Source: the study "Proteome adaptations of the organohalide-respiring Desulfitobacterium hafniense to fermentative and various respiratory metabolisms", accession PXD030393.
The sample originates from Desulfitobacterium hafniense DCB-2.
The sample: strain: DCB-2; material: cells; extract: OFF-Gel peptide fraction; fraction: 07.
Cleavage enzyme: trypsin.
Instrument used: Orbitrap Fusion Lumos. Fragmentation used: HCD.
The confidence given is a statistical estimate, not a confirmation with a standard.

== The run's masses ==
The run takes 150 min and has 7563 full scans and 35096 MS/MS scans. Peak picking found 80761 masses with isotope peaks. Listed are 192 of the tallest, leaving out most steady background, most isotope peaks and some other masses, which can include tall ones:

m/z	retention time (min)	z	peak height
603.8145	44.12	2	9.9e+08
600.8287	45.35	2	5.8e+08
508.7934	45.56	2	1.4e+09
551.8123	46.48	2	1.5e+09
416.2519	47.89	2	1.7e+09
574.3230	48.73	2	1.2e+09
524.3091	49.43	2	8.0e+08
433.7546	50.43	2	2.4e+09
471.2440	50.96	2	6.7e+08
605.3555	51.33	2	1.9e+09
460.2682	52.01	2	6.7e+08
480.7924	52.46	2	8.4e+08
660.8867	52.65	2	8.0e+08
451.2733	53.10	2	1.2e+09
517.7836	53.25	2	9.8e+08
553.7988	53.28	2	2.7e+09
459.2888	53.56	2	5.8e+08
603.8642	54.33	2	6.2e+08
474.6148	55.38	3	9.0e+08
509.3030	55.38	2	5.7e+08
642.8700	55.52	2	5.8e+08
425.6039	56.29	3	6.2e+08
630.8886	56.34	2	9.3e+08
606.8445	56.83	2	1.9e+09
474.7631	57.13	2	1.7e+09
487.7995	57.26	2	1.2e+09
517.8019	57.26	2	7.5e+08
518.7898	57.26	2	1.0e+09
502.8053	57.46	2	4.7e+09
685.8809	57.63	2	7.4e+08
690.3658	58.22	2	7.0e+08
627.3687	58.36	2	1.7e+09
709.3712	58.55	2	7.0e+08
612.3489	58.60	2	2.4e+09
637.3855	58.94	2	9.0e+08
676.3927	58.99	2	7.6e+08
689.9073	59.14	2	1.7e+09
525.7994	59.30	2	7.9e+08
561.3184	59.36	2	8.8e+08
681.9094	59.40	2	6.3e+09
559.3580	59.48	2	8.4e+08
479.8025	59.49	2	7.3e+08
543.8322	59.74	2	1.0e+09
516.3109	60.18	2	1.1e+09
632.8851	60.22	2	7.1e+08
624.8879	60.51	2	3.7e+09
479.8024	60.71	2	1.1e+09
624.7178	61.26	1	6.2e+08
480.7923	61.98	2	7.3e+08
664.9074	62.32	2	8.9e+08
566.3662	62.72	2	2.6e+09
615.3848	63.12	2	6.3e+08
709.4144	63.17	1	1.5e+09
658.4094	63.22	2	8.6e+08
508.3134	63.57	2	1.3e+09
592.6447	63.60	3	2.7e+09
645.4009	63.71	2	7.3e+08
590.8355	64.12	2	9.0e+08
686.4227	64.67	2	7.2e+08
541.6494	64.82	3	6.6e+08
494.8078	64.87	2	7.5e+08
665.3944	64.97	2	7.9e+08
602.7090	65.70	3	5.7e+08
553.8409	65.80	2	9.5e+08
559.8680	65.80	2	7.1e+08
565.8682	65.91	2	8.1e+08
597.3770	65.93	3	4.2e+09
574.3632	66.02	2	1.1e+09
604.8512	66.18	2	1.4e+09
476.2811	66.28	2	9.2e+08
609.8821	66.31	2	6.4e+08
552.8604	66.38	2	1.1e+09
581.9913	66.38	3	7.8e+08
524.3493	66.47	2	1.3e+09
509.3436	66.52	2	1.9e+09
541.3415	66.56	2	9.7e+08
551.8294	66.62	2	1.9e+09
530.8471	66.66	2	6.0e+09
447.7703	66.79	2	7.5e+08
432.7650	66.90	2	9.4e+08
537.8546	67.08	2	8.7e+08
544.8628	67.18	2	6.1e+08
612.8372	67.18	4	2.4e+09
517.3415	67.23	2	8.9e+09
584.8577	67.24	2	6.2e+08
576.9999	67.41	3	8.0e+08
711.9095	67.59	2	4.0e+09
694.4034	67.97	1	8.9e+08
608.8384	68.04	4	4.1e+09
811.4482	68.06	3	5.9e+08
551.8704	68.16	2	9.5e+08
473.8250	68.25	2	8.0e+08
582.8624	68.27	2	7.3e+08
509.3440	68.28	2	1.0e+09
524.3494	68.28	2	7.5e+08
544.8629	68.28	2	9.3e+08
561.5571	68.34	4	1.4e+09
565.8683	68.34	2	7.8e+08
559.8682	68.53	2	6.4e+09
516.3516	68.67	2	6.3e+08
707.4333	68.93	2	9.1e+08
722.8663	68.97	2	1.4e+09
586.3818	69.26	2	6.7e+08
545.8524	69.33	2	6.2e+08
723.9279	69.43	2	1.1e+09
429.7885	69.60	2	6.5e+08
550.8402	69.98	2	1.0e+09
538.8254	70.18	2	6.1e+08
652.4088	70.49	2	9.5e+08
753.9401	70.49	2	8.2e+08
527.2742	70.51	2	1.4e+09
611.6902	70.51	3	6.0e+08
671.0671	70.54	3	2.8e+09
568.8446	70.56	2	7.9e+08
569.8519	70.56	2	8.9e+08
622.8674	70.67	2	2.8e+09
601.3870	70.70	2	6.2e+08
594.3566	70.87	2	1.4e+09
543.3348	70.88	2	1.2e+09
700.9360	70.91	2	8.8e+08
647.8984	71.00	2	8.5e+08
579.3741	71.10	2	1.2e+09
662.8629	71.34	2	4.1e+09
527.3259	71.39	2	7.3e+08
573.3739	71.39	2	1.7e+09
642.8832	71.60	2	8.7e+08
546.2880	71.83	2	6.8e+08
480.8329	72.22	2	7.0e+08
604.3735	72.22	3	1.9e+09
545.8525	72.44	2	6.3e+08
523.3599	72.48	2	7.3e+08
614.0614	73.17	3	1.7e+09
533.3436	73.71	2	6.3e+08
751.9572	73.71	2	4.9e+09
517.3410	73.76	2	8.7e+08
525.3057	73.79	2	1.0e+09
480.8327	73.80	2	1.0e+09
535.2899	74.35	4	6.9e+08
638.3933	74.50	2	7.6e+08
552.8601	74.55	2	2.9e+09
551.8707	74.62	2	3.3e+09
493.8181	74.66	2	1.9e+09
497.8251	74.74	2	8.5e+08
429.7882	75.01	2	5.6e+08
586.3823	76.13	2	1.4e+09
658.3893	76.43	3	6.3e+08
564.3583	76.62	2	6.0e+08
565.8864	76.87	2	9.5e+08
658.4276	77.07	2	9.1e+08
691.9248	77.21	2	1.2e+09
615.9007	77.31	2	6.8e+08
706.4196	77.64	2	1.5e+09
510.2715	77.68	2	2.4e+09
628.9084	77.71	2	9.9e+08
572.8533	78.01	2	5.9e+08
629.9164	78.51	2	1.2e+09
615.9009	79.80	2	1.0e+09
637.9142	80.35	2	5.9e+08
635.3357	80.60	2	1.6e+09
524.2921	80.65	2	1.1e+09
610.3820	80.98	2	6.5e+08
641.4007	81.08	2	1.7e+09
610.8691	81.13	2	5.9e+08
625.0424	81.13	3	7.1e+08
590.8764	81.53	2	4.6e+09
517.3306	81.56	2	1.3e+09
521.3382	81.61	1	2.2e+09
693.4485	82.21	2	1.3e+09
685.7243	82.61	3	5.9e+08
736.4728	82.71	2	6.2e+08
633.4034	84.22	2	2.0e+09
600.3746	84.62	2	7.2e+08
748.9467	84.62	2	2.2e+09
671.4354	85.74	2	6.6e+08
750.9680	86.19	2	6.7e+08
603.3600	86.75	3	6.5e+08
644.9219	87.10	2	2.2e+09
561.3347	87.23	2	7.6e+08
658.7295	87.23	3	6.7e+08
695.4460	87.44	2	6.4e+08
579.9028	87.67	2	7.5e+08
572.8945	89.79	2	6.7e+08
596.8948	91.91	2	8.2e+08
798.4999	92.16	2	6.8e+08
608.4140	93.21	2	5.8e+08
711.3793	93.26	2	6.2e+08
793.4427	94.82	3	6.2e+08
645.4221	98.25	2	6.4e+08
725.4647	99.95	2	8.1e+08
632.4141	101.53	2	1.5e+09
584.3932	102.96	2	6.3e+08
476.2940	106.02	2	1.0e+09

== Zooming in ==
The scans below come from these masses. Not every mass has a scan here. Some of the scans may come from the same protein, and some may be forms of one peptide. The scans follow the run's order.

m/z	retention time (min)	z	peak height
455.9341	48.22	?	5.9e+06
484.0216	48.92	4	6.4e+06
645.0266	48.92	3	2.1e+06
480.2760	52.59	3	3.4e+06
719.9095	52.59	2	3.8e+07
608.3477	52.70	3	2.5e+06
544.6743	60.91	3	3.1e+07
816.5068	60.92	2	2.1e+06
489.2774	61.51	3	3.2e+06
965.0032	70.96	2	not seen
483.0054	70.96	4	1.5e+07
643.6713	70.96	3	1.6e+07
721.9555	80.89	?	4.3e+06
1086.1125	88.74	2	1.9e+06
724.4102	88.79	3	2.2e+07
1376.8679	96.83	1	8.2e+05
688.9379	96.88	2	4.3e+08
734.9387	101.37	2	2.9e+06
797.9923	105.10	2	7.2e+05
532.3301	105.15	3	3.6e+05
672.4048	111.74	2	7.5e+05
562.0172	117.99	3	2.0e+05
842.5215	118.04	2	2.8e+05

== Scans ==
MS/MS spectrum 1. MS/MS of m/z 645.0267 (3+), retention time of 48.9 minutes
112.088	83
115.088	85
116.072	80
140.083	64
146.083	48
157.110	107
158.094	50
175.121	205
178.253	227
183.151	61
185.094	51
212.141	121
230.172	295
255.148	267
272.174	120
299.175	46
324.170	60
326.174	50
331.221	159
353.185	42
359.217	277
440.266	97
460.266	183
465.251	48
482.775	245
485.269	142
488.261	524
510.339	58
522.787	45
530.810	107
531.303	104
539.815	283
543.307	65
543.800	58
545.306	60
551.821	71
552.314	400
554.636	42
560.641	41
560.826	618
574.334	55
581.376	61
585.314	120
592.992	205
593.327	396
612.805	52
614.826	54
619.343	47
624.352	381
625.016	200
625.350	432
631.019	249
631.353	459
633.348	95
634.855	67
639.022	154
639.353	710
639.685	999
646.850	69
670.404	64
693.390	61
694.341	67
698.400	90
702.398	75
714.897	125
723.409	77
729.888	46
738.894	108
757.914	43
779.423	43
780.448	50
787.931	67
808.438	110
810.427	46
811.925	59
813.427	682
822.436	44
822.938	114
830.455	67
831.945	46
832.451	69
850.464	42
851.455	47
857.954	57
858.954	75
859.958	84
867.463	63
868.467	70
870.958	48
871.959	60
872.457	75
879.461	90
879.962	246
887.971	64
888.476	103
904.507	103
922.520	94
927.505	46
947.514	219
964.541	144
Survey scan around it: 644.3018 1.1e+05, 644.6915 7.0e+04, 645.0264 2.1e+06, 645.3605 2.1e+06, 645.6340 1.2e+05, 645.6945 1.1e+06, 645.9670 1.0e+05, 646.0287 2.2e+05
Putative peptide: (tmt)-EEPIDRPSRPSPAPR
Assignment confidence: high
Competing matches: none close
Protein: Uncharacterized protein (Dhaf_2898, B8FYJ8)
Identified fragments:
m/z 175.121: y1 +R
m/z 272.174: y2 +P
m/z 440.266: y4 +PA
m/z 624.352: y6 +PS
m/z 780.448: y7 +R
m/z 964.541: y9 +PS
m/z 482.775: y9 2+
m/z 560.826: y10 2+ +R
m/z 723.409: y13 2+ +PID
m/z 787.931: y14 2+ +E
m/z 359.217: b1 +(tmt)-E
m/z 488.261: b2 +E
m/z 585.314: b3 +P
m/z 698.400: b4 +I
m/z 813.427: b5 +D
m/z 485.269: b6 2+ +R
m/z 157.110: y1-H2O
m/z 158.094: y1-NH3
m/z 255.148: y2-NH3
m/z 850.464: y8-NH3
m/z 947.514: y9-NH3
m/z 551.821: y10-H2O 2+
m/z 552.314: y10-NH3 2+
m/z 714.897: y13-NH3 2+
m/z 779.423: y14-NH3 2+
m/z 646.850: b9-NH3 2+
m/z 738.894: b11-NH3 2+
m/z 822.938: b13-NH3 2+
m/z 331.221: a1
m/z 460.266: a2
m/z 670.404: a4
m/z 639.022: precursor-H2O 3+
m/z 639.353: precursor-NH3 3+
m/z 185.094: PS internal
m/z 326.174: PID internal
m/z 353.185: PSPA internal
m/z 112.088: R-NH3 immonium
m/z 230.172: cleaved tag
m/z 639.685: precursor-NH3 3+ iso1

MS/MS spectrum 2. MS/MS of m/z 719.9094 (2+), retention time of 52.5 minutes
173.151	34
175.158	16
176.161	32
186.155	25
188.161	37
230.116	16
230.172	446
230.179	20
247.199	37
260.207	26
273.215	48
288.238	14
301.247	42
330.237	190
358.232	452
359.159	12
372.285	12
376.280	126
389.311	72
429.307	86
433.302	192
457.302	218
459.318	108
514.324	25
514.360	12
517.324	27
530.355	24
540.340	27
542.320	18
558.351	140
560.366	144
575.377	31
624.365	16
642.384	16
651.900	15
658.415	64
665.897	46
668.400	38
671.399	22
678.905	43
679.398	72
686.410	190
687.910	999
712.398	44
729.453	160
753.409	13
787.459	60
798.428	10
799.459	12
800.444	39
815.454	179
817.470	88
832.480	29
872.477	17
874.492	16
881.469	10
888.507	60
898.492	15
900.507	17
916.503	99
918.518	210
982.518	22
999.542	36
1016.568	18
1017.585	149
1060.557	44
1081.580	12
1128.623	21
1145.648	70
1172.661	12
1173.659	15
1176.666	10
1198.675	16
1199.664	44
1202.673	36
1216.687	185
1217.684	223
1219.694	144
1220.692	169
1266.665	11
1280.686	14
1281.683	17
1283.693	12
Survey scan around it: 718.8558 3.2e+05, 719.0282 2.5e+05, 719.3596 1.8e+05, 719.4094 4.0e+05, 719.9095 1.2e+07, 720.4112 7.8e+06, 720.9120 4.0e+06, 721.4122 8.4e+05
Putative peptide: (tmt)-QVTQETM(ox)K(tmt)
Assignment confidence: high
Competing matches: none close
Protein: Tryptophan--tRNA ligase (Dhaf_3426, B8FPL2)
Identified fragments:
m/z 376.280: y1 +K(tmt)
m/z 624.365: y3 +TM(ox)
m/z 753.409: y4 +E
m/z 881.469: y5 +Q
m/z 982.518: y6 +T
m/z 1081.580: y7 +V
m/z 358.232: b1 +(tmt)-Q
m/z 457.302: b2 +V
m/z 558.351: b3 +T
m/z 686.410: b4 +Q
m/z 815.454: b5 +E
m/z 916.503: b6 +T
m/z 459.318: y2-CH4SO
m/z 560.366: y3-CH4SO
m/z 817.470: y5-CH4SO
m/z 918.518: y6-CH4SO
m/z 1017.585: y7-CH4SO
m/z 540.340: b3-H2O
m/z 668.400: b4-H2O
m/z 798.428: b5-NH3
m/z 898.492: b6-H2O
m/z 999.542: b7-CH4SO
m/z 330.237: a1
m/z 429.307: a2
m/z 530.355: a3
m/z 658.415: a4
m/z 787.459: a5
m/z 888.507: a6
m/z 687.910: precursor-CH4SO 2+
m/z 359.159: TQE internal
m/z 230.172: cleaved tag

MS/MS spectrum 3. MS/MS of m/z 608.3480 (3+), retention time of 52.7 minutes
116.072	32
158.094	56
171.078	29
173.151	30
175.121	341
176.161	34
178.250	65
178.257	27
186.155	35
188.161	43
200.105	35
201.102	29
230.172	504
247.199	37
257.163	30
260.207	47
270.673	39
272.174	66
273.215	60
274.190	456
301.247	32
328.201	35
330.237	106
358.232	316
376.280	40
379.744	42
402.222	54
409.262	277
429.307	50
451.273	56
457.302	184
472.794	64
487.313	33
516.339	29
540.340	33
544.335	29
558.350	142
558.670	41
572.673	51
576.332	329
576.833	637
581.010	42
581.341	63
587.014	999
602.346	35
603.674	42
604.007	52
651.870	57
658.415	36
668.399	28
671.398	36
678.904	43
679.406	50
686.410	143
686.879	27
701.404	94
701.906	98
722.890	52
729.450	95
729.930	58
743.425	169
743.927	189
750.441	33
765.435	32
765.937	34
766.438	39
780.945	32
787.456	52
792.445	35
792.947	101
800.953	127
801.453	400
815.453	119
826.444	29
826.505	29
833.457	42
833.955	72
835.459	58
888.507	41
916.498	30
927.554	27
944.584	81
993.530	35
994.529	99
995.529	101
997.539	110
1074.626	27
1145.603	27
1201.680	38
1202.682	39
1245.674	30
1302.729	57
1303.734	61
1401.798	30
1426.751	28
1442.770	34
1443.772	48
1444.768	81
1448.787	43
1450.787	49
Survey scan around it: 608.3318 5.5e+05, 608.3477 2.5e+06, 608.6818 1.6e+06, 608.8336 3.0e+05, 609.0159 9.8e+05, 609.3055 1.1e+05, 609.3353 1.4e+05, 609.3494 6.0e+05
Relative to scan 2, this peptide measures about 384.22 Da heavier. Recurring here: scan 2's b1, b2, b3, b4, b5 and b6.
Putative peptide: (tmt)-QVTQETM(ox)K(tmt)EVR
Assignment confidence: high
Competing matches: none close
Protein: Tryptophan--tRNA ligase (Dhaf_3426, B8FPL2)
Identified fragments:
m/z 175.121: y1 +R
m/z 274.190: y2 +V
m/z 358.232: b1 +(tmt)-Q
m/z 457.302: b2 +V
m/z 558.350: b3 +T
m/z 686.410: b4 +Q
m/z 815.453: b5 +E
m/z 916.498: b6 +T
m/z 158.094: y1-NH3
m/z 257.163: y2-NH3
m/z 944.584: y6-CH4SO
m/z 1201.680: y8-CH4SO
m/z 1302.729: y9-CH4SO
m/z 1401.798: y10-CH4SO
m/z 1448.787: y10-NH3
m/z 540.340: b3-H2O
m/z 668.399: b4-H2O
m/z 330.237: a1
m/z 429.307: a2
m/z 658.415: a4
m/z 787.456: a5
m/z 888.507: a6
m/z 587.014: precursor-CH4SO 3+
m/z 602.346: precursor-H2O 3+
m/z 230.172: cleaved tag
m/z 1202.682: y8-CH4SO iso1
m/z 1303.734: y9-CH4SO iso1

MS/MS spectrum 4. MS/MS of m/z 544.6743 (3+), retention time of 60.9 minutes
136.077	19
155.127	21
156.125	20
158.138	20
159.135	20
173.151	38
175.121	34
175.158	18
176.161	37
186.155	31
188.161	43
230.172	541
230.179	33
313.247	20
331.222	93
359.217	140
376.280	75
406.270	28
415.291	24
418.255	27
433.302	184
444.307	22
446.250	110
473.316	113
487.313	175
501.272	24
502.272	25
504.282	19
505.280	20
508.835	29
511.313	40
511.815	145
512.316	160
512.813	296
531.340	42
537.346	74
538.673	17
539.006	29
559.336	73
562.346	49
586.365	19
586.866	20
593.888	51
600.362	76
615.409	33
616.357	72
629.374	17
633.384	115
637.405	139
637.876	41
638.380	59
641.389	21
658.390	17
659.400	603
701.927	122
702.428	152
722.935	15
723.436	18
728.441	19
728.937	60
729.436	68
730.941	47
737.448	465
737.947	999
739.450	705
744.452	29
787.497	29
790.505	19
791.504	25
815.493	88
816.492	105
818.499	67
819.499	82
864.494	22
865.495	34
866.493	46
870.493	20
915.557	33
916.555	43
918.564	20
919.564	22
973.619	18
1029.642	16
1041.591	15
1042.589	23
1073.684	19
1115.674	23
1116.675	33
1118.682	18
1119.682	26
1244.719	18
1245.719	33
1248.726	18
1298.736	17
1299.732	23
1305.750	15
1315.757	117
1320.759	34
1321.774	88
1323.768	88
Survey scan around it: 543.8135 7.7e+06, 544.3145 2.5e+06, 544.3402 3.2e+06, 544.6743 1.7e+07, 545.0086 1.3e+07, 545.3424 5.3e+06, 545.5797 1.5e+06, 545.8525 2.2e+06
Putative peptide: (tmt)-ESLGK(tmt)PEGK(tmt)
Assignment confidence: high
Competing matches: none close
Protein: Uncharacterized protein (Dhaf_2898, B8FYJ8)
Identified fragments:
m/z 376.280: y1 +K(tmt)
m/z 433.302: y2 +G
m/z 562.346: y3 +E
m/z 659.400: y4 +P
m/z 508.835: y5 2+ +K(tmt)
m/z 1073.684: y6 +G
m/z 537.346: y6 2+
m/z 593.888: y7 2+ +L
m/z 637.405: y8 2+ +S
m/z 359.217: b1 +(tmt)-E
m/z 446.250: b2 +S
m/z 559.336: b3 +L
m/z 616.357: b4 +G
m/z 973.619: b5 +K(tmt)
m/z 487.313: b5 2+
m/z 600.362: b7 2+ +PE
m/z 415.291: y2-H2O
m/z 641.389: y4-H2O
m/z 331.222: a1
m/z 418.255: a2
m/z 531.340: a3
m/z 538.673: precursor-H2O 3+
m/z 615.409: SLGK(tmt) internal
m/z 230.172: cleaved tag
m/z 539.006: precursor-H2O 3+ iso1

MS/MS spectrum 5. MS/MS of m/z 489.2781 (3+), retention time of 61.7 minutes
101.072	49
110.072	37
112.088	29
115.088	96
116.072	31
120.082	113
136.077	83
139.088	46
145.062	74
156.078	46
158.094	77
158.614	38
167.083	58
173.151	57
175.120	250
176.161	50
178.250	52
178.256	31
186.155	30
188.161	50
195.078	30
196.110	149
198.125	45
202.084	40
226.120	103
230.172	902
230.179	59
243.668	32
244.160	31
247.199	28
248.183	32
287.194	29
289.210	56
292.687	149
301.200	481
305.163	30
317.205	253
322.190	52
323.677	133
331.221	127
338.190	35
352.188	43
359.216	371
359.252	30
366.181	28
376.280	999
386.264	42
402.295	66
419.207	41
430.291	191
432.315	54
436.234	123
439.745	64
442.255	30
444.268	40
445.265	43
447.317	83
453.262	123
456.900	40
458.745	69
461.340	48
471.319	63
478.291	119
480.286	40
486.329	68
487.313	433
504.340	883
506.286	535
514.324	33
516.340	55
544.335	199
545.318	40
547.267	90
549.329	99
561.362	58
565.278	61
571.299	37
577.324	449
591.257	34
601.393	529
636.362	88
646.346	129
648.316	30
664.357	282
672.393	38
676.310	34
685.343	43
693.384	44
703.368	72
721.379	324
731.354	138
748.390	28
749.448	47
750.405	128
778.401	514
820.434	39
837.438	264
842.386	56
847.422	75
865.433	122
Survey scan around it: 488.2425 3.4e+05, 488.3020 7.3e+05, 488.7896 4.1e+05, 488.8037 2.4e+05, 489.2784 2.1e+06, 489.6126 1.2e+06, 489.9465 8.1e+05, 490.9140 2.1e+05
Putative peptide: (tmt)-Q(deam)FASGGSPQK(tmt)
Assignment confidence: high
Competing matches: none close
Protein: Small ribosomal subunit protein uS12 (rpsL, B8G1W1)
Identified fragments:
m/z 376.280: y1 +K(tmt)
m/z 504.340: y2 +Q
m/z 601.393: y3 +P
m/z 301.200: y3 2+
m/z 359.216: b1 +(tmt)-Q(deam)
m/z 506.286: b2 +F
m/z 577.324: b3 +A
m/z 664.357: b4 +S
m/z 721.379: b5 +G
m/z 778.401: b6 +G
m/z 865.433: b7 +S
m/z 359.252: y1-NH3
m/z 486.329: y2-H2O
m/z 487.313: y2-NH3
m/z 244.160: y2-NH3 2+
m/z 292.687: y3-NH3 2+
m/z 646.346: b4-H2O
m/z 703.368: b5-H2O
m/z 847.422: b7-H2O
m/z 331.221: a1
m/z 478.291: a2
m/z 549.329: a3
m/z 636.362: a4
m/z 693.384: a5
m/z 750.405: a6
m/z 837.438: a7
m/z 145.062: SG internal
m/z 198.125: PQ-CO internal
m/z 202.084: SGG internal
m/z 226.120: PQ internal
m/z 101.072: Q immonium
m/z 120.082: F immonium
m/z 230.172: cleaved tag

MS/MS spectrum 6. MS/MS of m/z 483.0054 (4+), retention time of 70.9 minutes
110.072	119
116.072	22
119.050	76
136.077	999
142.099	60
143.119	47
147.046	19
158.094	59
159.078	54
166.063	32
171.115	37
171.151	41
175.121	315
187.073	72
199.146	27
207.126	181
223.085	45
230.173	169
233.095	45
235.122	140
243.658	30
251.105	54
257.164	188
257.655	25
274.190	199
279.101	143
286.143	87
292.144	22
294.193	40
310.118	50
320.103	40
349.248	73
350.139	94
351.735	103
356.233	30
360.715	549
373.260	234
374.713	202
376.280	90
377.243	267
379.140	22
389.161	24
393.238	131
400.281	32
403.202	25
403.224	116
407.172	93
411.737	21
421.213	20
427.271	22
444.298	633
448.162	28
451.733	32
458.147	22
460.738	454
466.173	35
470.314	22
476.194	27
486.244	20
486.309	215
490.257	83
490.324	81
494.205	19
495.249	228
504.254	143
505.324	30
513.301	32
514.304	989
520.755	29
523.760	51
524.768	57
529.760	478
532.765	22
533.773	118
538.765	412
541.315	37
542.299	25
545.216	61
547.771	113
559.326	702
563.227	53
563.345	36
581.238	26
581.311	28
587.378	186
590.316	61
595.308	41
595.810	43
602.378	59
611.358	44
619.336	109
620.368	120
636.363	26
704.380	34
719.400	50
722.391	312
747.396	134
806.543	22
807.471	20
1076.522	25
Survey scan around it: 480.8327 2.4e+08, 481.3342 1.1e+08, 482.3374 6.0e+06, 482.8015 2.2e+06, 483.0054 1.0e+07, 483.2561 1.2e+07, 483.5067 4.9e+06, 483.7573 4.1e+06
Putative peptide: (tmt)-FHPHGDSSIYDAVVR
Assignment confidence: high
Competing matches: none close
Protein: DNA gyrase subunit A (gyrA, B8FXX1)
Identified fragments:
m/z 175.121: y1 +R
m/z 274.190: y2 +V
m/z 373.260: y3 +V
m/z 444.298: y4 +A
m/z 559.326: y5 +D
m/z 722.391: y6 +Y
m/z 377.243: b1 +(tmt)-F
m/z 514.304: b2 +H
m/z 257.655: b2 2+
m/z 611.358: b3 +P
m/z 374.713: b4 2+ +H
m/z 403.224: b5 2+ +G
m/z 460.738: b6 2+ +D
m/z 504.254: b7 2+ +S
m/z 547.771: b8 2+ +S
m/z 158.094: y1-NH3
m/z 257.164: y2-NH3
m/z 356.233: y3-NH3
m/z 427.271: y4-NH3
m/z 541.315: y5-H2O
m/z 542.299: y5-NH3
m/z 704.380: y6-H2O
m/z 451.733: b6-H2O 2+
m/z 495.249: b7-H2O 2+
m/z 1076.522: b8-H2O
m/z 538.765: b8-H2O 2+
m/z 595.308: b9-H2O 2+
m/z 349.248: a1
m/z 486.309: a2
m/z 143.119: AV-CO internal
m/z 159.078: DA-CO internal
m/z 171.115: AV internal
m/z 171.151: VV-CO internal
m/z 187.073: DA internal
m/z 199.146: VV internal
m/z 207.126: HP-CO internal
m/z 235.122: HP internal
m/z 251.105: YD-CO internal
m/z 279.101: YD internal
m/z 286.143: DAV internal
m/z 292.144: PHG internal
m/z 310.118: HGD internal
m/z 350.139: YDA internal
m/z 407.172: PHGD internal
m/z 494.205: PHGDS internal
m/z 581.238: PHGDSS internal
m/z 110.072: H immonium
m/z 136.077: Y immonium
m/z 230.173: cleaved tag
m/z 595.810: b9-H2O 2+ iso1

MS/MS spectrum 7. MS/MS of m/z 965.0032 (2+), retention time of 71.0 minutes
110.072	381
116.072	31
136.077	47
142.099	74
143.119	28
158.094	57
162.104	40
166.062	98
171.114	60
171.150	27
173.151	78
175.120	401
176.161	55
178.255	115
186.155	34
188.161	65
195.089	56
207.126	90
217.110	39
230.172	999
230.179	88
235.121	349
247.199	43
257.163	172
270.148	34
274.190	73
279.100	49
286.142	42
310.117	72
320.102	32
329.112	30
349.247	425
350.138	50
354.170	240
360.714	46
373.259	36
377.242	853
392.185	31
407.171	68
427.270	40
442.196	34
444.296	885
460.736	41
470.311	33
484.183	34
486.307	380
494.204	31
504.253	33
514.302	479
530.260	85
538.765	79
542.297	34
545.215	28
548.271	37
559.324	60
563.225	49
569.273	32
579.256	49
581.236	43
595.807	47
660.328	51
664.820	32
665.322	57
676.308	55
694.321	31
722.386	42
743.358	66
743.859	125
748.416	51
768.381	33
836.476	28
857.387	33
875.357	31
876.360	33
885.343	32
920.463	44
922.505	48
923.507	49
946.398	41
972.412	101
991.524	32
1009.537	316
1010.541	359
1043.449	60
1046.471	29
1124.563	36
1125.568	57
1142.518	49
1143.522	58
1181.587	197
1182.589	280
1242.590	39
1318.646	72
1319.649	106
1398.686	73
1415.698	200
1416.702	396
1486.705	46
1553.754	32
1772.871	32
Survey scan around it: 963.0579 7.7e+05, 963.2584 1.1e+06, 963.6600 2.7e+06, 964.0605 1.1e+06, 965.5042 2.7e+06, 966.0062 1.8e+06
The same neutral mass as scan 6, in a different charge state and at about the same time. Recurring here: scan 6's b2, b7 2+, y1, y2, y3, y4, y5 and y6.
Putative peptide: (tmt)-FHPHGDSSIYDAVVR
Assignment confidence: high
Competing matches: none close
Protein: DNA gyrase subunit A (gyrA, B8FXX1)
Identified fragments:
m/z 175.120: y1 +R
m/z 274.190: y2 +V
m/z 373.259: y3 +V
m/z 444.296: y4 +A
m/z 559.324: y5 +D
m/z 722.386: y6 +Y
m/z 922.505: y8 +SI
m/z 1009.537: y9 +S
m/z 1124.563: y10 +D
m/z 1181.587: y11 +G
m/z 1318.646: y12 +H
m/z 1415.698: y13 +P
m/z 377.242: b1 +(tmt)-F
m/z 514.302: b2 +H
m/z 748.416: b4 +PH
m/z 920.463: b6 +GD
m/z 504.253: b7 2+ +S
m/z 743.358: b11 2+
m/z 158.094: y1-NH3
m/z 257.163: y2-NH3
m/z 427.270: y4-NH3
m/z 542.297: y5-NH3
m/z 991.524: y9-H2O
m/z 1398.686: y13-NH3
m/z 538.765: b8-H2O 2+
m/z 349.247: a1
m/z 486.307: a2
m/z 143.119: AV-CO internal
m/z 171.114: AV internal
m/z 195.089: HG internal
m/z 207.126: HP-CO internal
m/z 235.121: HP internal
m/z 279.100: YD internal
m/z 286.142: DAV internal
m/z 310.117: HGD internal
m/z 350.138: YDA internal
m/z 392.185: IYD internal
m/z 407.171: PHGD internal
m/z 494.204: PHGDS internal
m/z 581.236: PHGDSS internal
m/z 110.072: H immonium
m/z 136.077: Y immonium
m/z 230.172: cleaved tag
m/z 923.507: y8 iso1
m/z 1010.541: y9 iso1
m/z 1182.589: y11 iso1
m/z 1319.649: y12 iso1

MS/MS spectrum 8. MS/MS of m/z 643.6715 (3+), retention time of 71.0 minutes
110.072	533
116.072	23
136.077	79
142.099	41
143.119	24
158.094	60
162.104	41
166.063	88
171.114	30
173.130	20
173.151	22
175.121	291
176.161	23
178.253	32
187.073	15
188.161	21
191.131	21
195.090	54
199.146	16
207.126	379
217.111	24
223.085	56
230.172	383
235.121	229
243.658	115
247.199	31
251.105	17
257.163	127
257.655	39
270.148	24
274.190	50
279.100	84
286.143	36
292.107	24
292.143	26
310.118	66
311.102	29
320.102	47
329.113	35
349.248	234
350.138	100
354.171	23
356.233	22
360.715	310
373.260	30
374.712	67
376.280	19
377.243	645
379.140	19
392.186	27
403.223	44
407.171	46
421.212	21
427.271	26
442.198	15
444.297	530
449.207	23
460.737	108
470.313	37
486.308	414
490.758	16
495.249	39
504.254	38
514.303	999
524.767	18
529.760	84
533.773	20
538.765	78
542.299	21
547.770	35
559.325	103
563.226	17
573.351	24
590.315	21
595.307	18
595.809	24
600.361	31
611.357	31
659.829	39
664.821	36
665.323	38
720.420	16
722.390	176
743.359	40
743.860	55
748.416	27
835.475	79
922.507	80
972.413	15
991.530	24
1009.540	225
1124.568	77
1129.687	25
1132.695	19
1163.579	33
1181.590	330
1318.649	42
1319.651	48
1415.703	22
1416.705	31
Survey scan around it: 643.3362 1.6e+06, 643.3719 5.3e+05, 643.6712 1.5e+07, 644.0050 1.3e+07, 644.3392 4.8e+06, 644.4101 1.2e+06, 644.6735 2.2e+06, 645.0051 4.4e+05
Same neutral mass as scan 6, at another charge and at about the same time. Recurring here: that scan's b7 2+, b8 2+, y1, y2, y3, y4, y5 and y6.
Putative peptide: (tmt)-FHPHGDSSIYDAVVR
Assignment confidence: high
Competing matches: none close
Protein: DNA gyrase subunit A (gyrA, B8FXX1)
Identified fragments:
m/z 175.121: y1 +R
m/z 274.190: y2 +V
m/z 373.260: y3 +V
m/z 444.297: y4 +A
m/z 559.325: y5 +D
m/z 722.390: y6 +Y
m/z 835.475: y7 +I
m/z 922.507: y8 +S
m/z 1009.540: y9 +S
m/z 1124.568: y10 +D
m/z 1181.590: y11 +G
m/z 1318.649: y12 +H
m/z 659.829: y12 2+
m/z 1415.703: y13 +P
m/z 377.243: b1 +(tmt)-F
m/z 514.303: b2 +H
m/z 257.655: b2 2+
m/z 611.357: b3 +P
m/z 748.416: b4 +H
m/z 374.712: b4 2+
m/z 403.223: b5 2+ +G
m/z 460.737: b6 2+ +D
m/z 504.254: b7 2+ +S
m/z 547.770: b8 2+ +S
m/z 743.359: b11 2+ +IYD
m/z 158.094: y1-NH3
m/z 257.163: y2-NH3
m/z 356.233: y3-NH3
m/z 427.271: y4-NH3
m/z 542.299: y5-NH3
m/z 991.530: y9-H2O
m/z 1163.579: y11-H2O
m/z 495.249: b7-H2O 2+
m/z 538.765: b8-H2O 2+
m/z 595.307: b9-H2O 2+
m/z 349.248: a1
m/z 486.308: a2
m/z 720.420: a4
m/z 143.119: AV-CO internal
m/z 171.114: AV internal
m/z 187.073: DA internal
m/z 195.090: HG internal
m/z 199.146: VV internal
m/z 207.126: HP-CO internal
m/z 235.121: HP internal
m/z 251.105: YD-CO internal
m/z 279.100: YD internal
m/z 286.143: DAV internal
m/z 292.143: PHG internal
m/z 310.118: HGD internal
m/z 350.138: YDA internal
m/z 392.186: IYD internal
m/z 407.171: PHGD internal
m/z 449.207: YDAV internal
m/z 110.072: H immonium
m/z 136.077: Y immonium
m/z 230.172: cleaved tag
m/z 595.809: b9-H2O 2+ iso1
m/z 743.860: b11 2+ iso1
m/z 1319.651: y12 iso1
m/z 1416.705: y13 iso1

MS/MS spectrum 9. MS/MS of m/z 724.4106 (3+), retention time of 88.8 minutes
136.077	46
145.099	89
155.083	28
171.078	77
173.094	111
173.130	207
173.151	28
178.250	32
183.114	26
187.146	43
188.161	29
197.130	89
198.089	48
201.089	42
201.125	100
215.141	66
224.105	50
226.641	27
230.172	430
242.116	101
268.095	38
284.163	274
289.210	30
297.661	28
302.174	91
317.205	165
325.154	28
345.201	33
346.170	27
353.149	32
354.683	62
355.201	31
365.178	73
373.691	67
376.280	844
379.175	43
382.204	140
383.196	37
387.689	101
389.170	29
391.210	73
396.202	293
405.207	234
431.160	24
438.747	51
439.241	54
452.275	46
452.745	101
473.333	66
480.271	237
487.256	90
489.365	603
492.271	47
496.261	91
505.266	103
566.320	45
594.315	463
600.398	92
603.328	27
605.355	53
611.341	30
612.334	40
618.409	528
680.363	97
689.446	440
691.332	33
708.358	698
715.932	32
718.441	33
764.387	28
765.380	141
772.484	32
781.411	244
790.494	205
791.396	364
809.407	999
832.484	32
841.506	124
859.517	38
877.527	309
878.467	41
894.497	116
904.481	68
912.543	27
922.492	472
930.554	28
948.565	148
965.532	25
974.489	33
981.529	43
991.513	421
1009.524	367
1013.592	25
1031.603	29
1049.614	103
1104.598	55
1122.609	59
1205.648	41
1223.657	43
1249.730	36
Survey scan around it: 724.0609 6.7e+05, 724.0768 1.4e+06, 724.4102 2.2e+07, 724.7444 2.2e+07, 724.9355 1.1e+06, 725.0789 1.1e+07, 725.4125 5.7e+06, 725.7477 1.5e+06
Putative peptide: (tmt)-SYNNTISLTASTAEIK(tmt)
Assignment confidence: high
Competing matches: none close
Protein: Tryptophan--tRNA ligase (Dhaf_3426, B8FPL2)
Identified fragments:
m/z 376.280: y1 +K(tmt)
m/z 489.365: y2 +I
m/z 618.409: y3 +E
m/z 689.446: y4 +A
m/z 790.494: y5 +T
m/z 877.527: y6 +S
m/z 948.565: y7 +A
m/z 1049.614: y8 +T
m/z 1249.730: y10 +SL
m/z 317.205: b1 +(tmt)-S
m/z 480.271: b2 +Y
m/z 594.315: b3 +N
m/z 708.358: b4 +N
m/z 809.407: b5 +T
m/z 922.492: b6 +I
m/z 1009.524: b7 +S
m/z 1122.609: b8 +L
m/z 1223.657: b9 +T
m/z 600.398: y3-H2O
m/z 772.484: y5-H2O
m/z 859.517: y6-H2O
m/z 930.554: y7-H2O
m/z 1031.603: y8-H2O
m/z 691.332: b4-NH3
m/z 791.396: b5-H2O
m/z 904.481: b6-H2O
m/z 991.513: b7-H2O
m/z 1104.598: b8-H2O
m/z 1205.648: b9-H2O
m/z 289.210: a1
m/z 452.275: a2
m/z 566.320: a3
m/z 680.363: a4
m/z 781.411: a5
m/z 894.497: a6
m/z 981.529: a7
m/z 145.099: TA-CO internal
m/z 155.083: TA-H2O internal
m/z 173.094: TA internal
m/z 173.130: IS-CO internal
m/z 183.114: IS-H2O internal
m/z 187.146: TI-CO internal
m/z 197.130: TI-H2O internal
m/z 201.089: AE internal
m/z 201.125: IS internal
m/z 215.141: TI internal
m/z 284.163: TIS-H2O internal
m/z 302.174: TIS internal
m/z 389.170: STAE internal
m/z 136.077: Y immonium
m/z 230.172: cleaved tag

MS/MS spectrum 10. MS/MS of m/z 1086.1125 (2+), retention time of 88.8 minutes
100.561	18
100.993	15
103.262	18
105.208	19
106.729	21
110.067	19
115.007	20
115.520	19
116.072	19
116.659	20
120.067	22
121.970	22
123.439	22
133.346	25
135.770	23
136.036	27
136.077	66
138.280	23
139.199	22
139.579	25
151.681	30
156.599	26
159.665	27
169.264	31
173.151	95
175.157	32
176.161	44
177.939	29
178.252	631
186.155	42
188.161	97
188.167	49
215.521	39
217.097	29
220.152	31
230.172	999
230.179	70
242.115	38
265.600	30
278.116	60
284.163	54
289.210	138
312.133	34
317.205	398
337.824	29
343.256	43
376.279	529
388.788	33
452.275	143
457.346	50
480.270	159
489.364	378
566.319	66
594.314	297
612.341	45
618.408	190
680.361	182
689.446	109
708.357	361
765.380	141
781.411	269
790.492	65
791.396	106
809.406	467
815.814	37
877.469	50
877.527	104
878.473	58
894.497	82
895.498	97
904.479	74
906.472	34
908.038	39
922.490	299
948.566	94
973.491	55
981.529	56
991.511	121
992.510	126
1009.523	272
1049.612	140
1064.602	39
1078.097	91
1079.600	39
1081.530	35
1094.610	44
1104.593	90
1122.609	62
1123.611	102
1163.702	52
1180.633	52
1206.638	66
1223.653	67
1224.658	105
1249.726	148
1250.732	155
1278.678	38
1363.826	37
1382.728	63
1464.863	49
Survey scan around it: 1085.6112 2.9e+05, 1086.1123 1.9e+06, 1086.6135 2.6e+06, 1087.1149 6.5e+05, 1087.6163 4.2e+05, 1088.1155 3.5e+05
The same neutral mass as scan 9, at another charge and at about the same time. Recurring here: scan 9's y2, y3, y4, y5, y6, y7, y8 and y10.
Putative peptide: (tmt)-SYNNTISLTASTAEIK(tmt)
Assignment confidence: high
Competing matches: none close
Protein: Tryptophan--tRNA ligase (Dhaf_3426, B8FPL2)
Identified fragments:
m/z 376.279: y1 +K(tmt)
m/z 489.364: y2 +I
m/z 618.408: y3 +E
m/z 689.446: y4 +A
m/z 790.492: y5 +T
m/z 877.527: y6 +S
m/z 948.566: y7 +A
m/z 1049.612: y8 +T
m/z 1249.726: y10 +SL
m/z 317.205: b1 +(tmt)-S
m/z 480.270: b2 +Y
m/z 594.314: b3 +N
m/z 708.357: b4 +N
m/z 809.406: b5 +T
m/z 922.490: b6 +I
m/z 1009.523: b7 +S
m/z 1122.609: b8 +L
m/z 1223.653: b9 +T
m/z 791.396: b5-H2O
m/z 904.479: b6-H2O
m/z 991.511: b7-H2O
m/z 1104.593: b8-H2O
m/z 1206.638: b9-NH3
m/z 289.210: a1
m/z 452.275: a2
m/z 566.319: a3
m/z 680.361: a4
m/z 781.411: a5
m/z 894.497: a6
m/z 981.529: a7
m/z 1094.610: a8
m/z 278.116: YN internal
m/z 136.077: Y immonium
m/z 230.172: cleaved tag
m/z 992.510: b7-H2O iso1
m/z 1250.732: y10 iso1

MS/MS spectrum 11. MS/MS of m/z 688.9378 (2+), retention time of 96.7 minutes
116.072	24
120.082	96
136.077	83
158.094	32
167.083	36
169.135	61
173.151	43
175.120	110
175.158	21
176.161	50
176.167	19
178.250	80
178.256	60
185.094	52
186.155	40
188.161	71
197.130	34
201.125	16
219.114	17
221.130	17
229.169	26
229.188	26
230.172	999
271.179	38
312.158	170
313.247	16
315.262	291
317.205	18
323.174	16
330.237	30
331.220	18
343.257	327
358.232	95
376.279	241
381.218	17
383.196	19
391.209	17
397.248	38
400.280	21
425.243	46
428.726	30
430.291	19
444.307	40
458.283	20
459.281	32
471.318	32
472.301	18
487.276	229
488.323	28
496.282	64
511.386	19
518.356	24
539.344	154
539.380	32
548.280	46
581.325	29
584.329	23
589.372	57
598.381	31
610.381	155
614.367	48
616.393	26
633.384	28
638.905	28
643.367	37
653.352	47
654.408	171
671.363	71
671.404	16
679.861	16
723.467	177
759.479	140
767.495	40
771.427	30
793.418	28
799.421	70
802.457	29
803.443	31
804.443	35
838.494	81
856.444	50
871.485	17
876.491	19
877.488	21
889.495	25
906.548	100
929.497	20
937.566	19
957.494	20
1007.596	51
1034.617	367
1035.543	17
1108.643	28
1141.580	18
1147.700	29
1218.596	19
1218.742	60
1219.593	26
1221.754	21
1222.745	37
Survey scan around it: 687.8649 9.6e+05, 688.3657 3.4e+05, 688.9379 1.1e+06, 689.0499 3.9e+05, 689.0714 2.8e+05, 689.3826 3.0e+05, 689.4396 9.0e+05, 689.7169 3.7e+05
Putative peptide: (tmt)-LPVDTFVK(tmt)
Assignment confidence: fairly high
Competing matches: none close
Protein: Putative fumarate reductase flavoprotein subunit (DSY2898, Q24TF5)
Identified fragments:
m/z 376.279: y1 +K(tmt)
m/z 723.467: y4 +TFV
m/z 838.494: y5 +D
m/z 937.566: y6 +V
m/z 1034.617: y7 +P
m/z 343.257: b1 +(tmt)-L
m/z 539.380: b3 +PV
m/z 654.408: b4 +D
m/z 315.262: a1
m/z 511.386: a3
m/z 312.158: PVD internal
m/z 120.082: F immonium
m/z 230.172: cleaved tag

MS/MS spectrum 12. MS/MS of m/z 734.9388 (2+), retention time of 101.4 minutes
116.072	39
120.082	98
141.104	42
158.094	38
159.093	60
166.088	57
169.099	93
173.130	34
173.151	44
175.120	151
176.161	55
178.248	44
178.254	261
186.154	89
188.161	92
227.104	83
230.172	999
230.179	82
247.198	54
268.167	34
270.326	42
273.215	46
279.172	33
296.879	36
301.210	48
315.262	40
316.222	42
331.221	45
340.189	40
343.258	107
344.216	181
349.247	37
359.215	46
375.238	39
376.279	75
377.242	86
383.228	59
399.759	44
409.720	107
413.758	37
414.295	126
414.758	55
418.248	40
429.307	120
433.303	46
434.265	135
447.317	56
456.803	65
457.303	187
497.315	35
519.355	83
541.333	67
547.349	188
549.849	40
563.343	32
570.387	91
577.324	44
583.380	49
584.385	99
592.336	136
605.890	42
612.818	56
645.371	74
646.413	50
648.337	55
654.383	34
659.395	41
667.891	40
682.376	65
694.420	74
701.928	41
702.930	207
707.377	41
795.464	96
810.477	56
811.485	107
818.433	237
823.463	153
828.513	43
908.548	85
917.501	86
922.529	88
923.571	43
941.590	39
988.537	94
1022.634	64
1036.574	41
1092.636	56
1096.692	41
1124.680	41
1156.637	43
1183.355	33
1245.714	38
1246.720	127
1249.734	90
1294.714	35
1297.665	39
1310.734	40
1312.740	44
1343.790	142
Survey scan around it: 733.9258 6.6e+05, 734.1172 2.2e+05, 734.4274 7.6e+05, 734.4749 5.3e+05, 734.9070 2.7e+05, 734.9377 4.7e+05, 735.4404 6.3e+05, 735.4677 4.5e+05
Putative peptide: (tmt)-FGIFEVNK(tmt)G
Assignment confidence: fairly high
Competing matches: none close
Protein: tRNA (guanine-N(7)-)-methyltransferase (trmB, B8G1D7)
Identified fragments:
m/z 433.303: y2 +K(tmt)G
m/z 646.413: y4 +VN
m/z 1092.636: y8
m/z 377.242: b1 +(tmt)-F
m/z 434.265: b2 +G
m/z 547.349: b3 +I
m/z 694.420: b4 +F
m/z 823.463: b5 +E
m/z 922.529: b6 +V
m/z 1036.574: b7 +N
m/z 349.247: a1
m/z 519.355: a3
m/z 795.464: a5
m/z 120.082: F immonium
m/z 230.172: cleaved tag

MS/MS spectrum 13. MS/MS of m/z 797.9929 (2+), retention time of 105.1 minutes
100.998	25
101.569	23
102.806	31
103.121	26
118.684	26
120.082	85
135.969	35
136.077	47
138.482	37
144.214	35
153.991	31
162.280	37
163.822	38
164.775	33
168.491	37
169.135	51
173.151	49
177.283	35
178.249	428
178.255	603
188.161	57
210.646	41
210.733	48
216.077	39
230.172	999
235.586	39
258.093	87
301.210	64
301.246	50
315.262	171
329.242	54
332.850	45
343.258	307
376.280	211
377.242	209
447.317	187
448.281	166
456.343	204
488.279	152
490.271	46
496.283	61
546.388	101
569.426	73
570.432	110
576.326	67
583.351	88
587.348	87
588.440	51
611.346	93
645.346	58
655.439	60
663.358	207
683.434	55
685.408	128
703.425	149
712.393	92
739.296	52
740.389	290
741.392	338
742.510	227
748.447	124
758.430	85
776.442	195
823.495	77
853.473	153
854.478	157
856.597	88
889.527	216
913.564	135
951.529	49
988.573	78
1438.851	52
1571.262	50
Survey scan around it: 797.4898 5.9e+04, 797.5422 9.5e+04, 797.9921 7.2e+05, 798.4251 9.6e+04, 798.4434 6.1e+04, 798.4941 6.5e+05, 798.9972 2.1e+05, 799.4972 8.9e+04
Putative peptide: (tmt)-FAYELPVVAK(tmt)
Assignment confidence: high
Competing matches: none close
Protein: Transcriptional regulator, TetR family (Dhaf_2000, B8FRC2)
Identified fragments:
m/z 376.280: y1 +K(tmt)
m/z 447.317: y2 +A
m/z 546.388: y3 +V
m/z 742.510: y5 +PV
m/z 377.242: b1 +(tmt)-F
m/z 448.281: b2 +A
m/z 611.346: b3 +Y
m/z 740.389: b4 +E
m/z 853.473: b5 +L
m/z 583.351: a3
m/z 712.393: a4
m/z 120.082: F immonium
m/z 136.077: Y immonium
m/z 230.172: cleaved tag
m/z 854.478: b5 iso1

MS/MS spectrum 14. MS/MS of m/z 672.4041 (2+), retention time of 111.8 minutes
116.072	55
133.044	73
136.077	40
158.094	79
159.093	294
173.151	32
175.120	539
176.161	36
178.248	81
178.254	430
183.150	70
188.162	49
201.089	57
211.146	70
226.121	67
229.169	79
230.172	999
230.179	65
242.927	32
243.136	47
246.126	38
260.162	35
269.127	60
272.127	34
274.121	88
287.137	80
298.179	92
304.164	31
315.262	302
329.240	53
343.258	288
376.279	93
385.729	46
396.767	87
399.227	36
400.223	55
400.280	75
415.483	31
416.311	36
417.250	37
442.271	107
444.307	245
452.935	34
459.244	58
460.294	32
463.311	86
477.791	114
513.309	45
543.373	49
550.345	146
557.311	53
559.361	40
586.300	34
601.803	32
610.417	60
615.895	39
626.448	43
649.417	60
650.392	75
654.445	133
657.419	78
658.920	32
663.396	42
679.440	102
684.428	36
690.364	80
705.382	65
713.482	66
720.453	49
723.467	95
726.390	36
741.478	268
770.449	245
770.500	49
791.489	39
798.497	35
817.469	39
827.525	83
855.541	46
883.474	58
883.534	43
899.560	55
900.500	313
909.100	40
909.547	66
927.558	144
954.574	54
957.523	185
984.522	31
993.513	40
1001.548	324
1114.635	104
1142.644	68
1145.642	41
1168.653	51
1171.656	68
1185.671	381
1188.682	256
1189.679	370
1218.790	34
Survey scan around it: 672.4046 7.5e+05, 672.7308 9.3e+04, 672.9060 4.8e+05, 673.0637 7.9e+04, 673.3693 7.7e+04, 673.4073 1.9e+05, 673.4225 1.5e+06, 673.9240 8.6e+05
Putative peptide: (tmt)-ITPLSWLER
Assignment confidence: high
Competing matches: none close
Protein: Tryptophan--tRNA ligase (Dhaf_3426, B8FPL2)
Identified fragments:
m/z 175.120: y1 +R
m/z 304.164: y2 +E
m/z 417.250: y3 +L
m/z 690.364: y5 +SW
m/z 900.500: y7 +PL
m/z 1001.548: y8 +T
m/z 343.258: b1 +(tmt)-I
m/z 444.307: b2 +T
m/z 654.445: b4 +PL
m/z 741.478: b5 +S
m/z 927.558: b6 +W
m/z 158.094: y1-NH3
m/z 287.137: y2-NH3
m/z 400.223: y3-NH3
m/z 586.300: y4-NH3
m/z 883.474: y7-NH3
m/z 984.522: y8-NH3
m/z 723.467: b5-H2O
m/z 909.547: b6-H2O
m/z 315.262: a1
m/z 416.311: a2
m/z 626.448: a4
m/z 713.482: a5
m/z 899.560: a6
m/z 663.396: precursor-H2O 2+
m/z 298.179: PLS internal
m/z 399.227: TPLS internal
m/z 726.390: PLSWLE internal
m/z 159.093: W immonium
m/z 230.172: cleaved tag

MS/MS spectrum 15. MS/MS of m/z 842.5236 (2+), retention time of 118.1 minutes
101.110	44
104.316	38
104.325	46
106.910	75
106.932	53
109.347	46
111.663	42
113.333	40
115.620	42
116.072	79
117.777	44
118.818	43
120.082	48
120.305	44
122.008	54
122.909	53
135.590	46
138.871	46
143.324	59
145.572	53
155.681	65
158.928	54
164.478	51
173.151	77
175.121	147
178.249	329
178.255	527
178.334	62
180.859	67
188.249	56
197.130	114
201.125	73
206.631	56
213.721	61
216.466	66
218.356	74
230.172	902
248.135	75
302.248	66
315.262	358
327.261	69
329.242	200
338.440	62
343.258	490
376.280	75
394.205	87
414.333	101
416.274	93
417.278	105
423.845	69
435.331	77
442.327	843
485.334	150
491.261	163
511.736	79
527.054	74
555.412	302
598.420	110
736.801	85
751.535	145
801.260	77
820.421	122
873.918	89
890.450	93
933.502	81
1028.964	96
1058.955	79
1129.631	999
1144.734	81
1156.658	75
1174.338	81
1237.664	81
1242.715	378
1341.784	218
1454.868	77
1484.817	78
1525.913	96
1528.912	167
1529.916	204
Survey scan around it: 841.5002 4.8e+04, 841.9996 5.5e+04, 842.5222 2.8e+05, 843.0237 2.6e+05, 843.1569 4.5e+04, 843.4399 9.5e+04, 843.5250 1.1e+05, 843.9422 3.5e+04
Putative peptide: (tmt)-LVIPVLSLETGGTR
Assignment confidence: high
Competing matches: none close
Protein: Glycosyl transferase group 1 (Dhaf_0891, B8FX68)
Identified fragments:
m/z 175.121: y1 +R
m/z 491.261: y5
m/z 820.421: y8 +SLE
m/z 933.502: y9 +L
m/z 1129.631: y11 +PV
m/z 1242.715: y12 +I
m/z 1341.784: y13 +V
m/z 343.258: b1 +(tmt)-L
m/z 442.327: b2 +V
m/z 555.412: b3 +I
m/z 751.535: b5 +PV
m/z 315.262: a1
m/z 414.333: a2
m/z 197.130: PV internal
m/z 201.125: LS internal
m/z 230.172: cleaved tag

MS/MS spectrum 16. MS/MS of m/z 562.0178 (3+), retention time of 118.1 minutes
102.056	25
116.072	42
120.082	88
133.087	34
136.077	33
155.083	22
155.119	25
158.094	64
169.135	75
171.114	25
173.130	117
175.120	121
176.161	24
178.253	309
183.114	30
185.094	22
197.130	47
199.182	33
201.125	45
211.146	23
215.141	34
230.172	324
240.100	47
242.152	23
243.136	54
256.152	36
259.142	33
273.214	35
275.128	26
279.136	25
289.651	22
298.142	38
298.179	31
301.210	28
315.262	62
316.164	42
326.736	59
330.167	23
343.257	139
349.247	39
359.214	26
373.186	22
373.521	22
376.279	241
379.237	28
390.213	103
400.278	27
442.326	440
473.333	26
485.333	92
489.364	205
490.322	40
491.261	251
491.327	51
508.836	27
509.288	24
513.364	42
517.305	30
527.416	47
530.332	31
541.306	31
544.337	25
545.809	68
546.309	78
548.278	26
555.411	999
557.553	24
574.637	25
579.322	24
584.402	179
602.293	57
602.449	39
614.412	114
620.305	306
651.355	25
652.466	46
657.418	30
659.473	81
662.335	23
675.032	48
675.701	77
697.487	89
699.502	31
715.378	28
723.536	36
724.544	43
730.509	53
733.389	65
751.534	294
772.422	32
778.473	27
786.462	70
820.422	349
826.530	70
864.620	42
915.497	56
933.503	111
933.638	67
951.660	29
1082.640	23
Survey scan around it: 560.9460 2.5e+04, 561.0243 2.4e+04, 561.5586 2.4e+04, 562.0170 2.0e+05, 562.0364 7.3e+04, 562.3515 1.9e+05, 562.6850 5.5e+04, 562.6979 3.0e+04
Same neutral mass as scan 15, in a different charge state and at about the same time. Recurring here: scan 15's b1, b2, b3, b5, y1, y5, y8 and y9.
Putative peptide: (tmt)-LVIPVLSLETGGTR
Assignment confidence: high
Competing matches: none close
Protein: Glycosyl transferase group 1 (Dhaf_0891, B8FX68)
Identified fragments:
m/z 175.120: y1 +R
m/z 390.213: y4 +GGT
m/z 491.261: y5 +T
m/z 620.305: y6 +E
m/z 733.389: y7 +L
m/z 820.422: y8 +S
m/z 933.503: y9 +L
m/z 343.257: b1 +(tmt)-L
m/z 442.326: b2 +V
m/z 555.411: b3 +I
m/z 652.466: b4 +P
m/z 751.534: b5 +V
m/z 864.620: b6 +L
m/z 951.660: b7 +S
m/z 158.094: y1-NH3
m/z 259.142: y2-NH3
m/z 316.164: y3-NH3
m/z 373.186: y4-NH3
m/z 602.293: y6-H2O
m/z 715.378: y7-H2O
m/z 915.497: y9-H2O
m/z 933.638: b7-H2O
m/z 315.262: a1
m/z 527.416: a3
m/z 723.536: a5
m/z 169.135: PV-CO internal
m/z 173.130: LS-CO internal
m/z 183.114: LS-H2O internal
m/z 197.130: PV internal
m/z 201.125: LS internal
m/z 211.146: IP internal
m/z 215.141: LE-CO internal
m/z 243.136: LE internal
m/z 330.167: SLE internal
m/z 102.056: E immonium
m/z 230.172: cleaved tag
Probably mixed in: (tmt)-ALAVLEQAGLIK(tmt), 3+, precursor 562.04. Ions: y1 376.279, b3 485.333, y2 489.364, b4 584.402, y3 602.449, y4 659.473, b5 697.487, y5 730.509, b6 826.530

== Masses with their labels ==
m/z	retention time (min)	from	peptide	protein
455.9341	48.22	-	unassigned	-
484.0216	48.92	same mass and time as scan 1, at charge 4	(tmt)-EEPIDRPSRPSPAPR	Uncharacterized protein (B8FYJ8)
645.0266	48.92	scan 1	(tmt)-EEPIDRPSRPSPAPR	Uncharacterized protein (B8FYJ8)
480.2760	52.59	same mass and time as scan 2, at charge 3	(tmt)-QVTQETM(ox)K(tmt)	Tryptophan--tRNA ligase (B8FPL2)
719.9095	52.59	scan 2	(tmt)-QVTQETM(ox)K(tmt)	Tryptophan--tRNA ligase (B8FPL2)
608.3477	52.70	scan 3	(tmt)-QVTQETM(ox)K(tmt)EVR	Tryptophan--tRNA ligase (B8FPL2)
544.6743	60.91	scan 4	(tmt)-ESLGK(tmt)PEGK(tmt)	Uncharacterized protein (B8FYJ8)
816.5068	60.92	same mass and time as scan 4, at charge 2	(tmt)-ESLGK(tmt)PEGK(tmt)	Uncharacterized protein (B8FYJ8)
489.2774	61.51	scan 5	(tmt)-Q(deam)FASGGSPQK(tmt)	rpsL
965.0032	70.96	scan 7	(tmt)-FHPHGDSSIYDAVVR	gyrA
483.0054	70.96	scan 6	(tmt)-FHPHGDSSIYDAVVR	gyrA
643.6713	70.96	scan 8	(tmt)-FHPHGDSSIYDAVVR	gyrA
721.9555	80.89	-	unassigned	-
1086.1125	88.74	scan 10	(tmt)-SYNNTISLTASTAEIK(tmt)	Tryptophan--tRNA ligase (B8FPL2)
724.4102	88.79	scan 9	(tmt)-SYNNTISLTASTAEIK(tmt)	Tryptophan--tRNA ligase (B8FPL2)
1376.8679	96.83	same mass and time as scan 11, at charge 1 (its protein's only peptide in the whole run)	(tmt)-LPVDTFVK(tmt)	Putative fumarate reductase flavoprotein subunit (Q24TF5) (rests on one peptide)
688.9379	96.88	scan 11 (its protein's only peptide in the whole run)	(tmt)-LPVDTFVK(tmt)	Putative fumarate reductase flavoprotein subunit (Q24TF5) (rests on one peptide)
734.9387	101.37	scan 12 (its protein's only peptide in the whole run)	(tmt)-FGIFEVNK(tmt)G	trmB (rests on one peptide)
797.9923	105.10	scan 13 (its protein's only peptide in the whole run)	(tmt)-FAYELPVVAK(tmt)	Transcriptional regulator, TetR family (B8FRC2) (rests on one peptide)
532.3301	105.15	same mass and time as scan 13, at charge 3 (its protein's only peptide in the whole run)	(tmt)-FAYELPVVAK(tmt)	Transcriptional regulator, TetR family (B8FRC2) (rests on one peptide)
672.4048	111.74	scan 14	(tmt)-ITPLSWLER	Tryptophan--tRNA ligase (B8FPL2)
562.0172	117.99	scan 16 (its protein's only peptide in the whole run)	(tmt)-LVIPVLSLETGGTR	Glycosyl transferase group 1 (B8FX68) (rests on one peptide)
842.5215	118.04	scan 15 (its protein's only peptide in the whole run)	(tmt)-LVIPVLSLETGGTR	Glycosyl transferase group 1 (B8FX68) (rests on one peptide)

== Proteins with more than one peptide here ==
- Scans 1 and 4: 2 peptides of Uncharacterized protein (Dhaf_2898, B8FYJ8). These scans cover residues 74-88 and 138-146 of its 195 residues.
- Scans 2, 3, 9, 10 and 14: 4 peptides of Tryptophan--tRNA ligase (Dhaf_3426, B8FPL2). These scans cover residues 97-105, 200-215 and 310-320 of its 326 residues.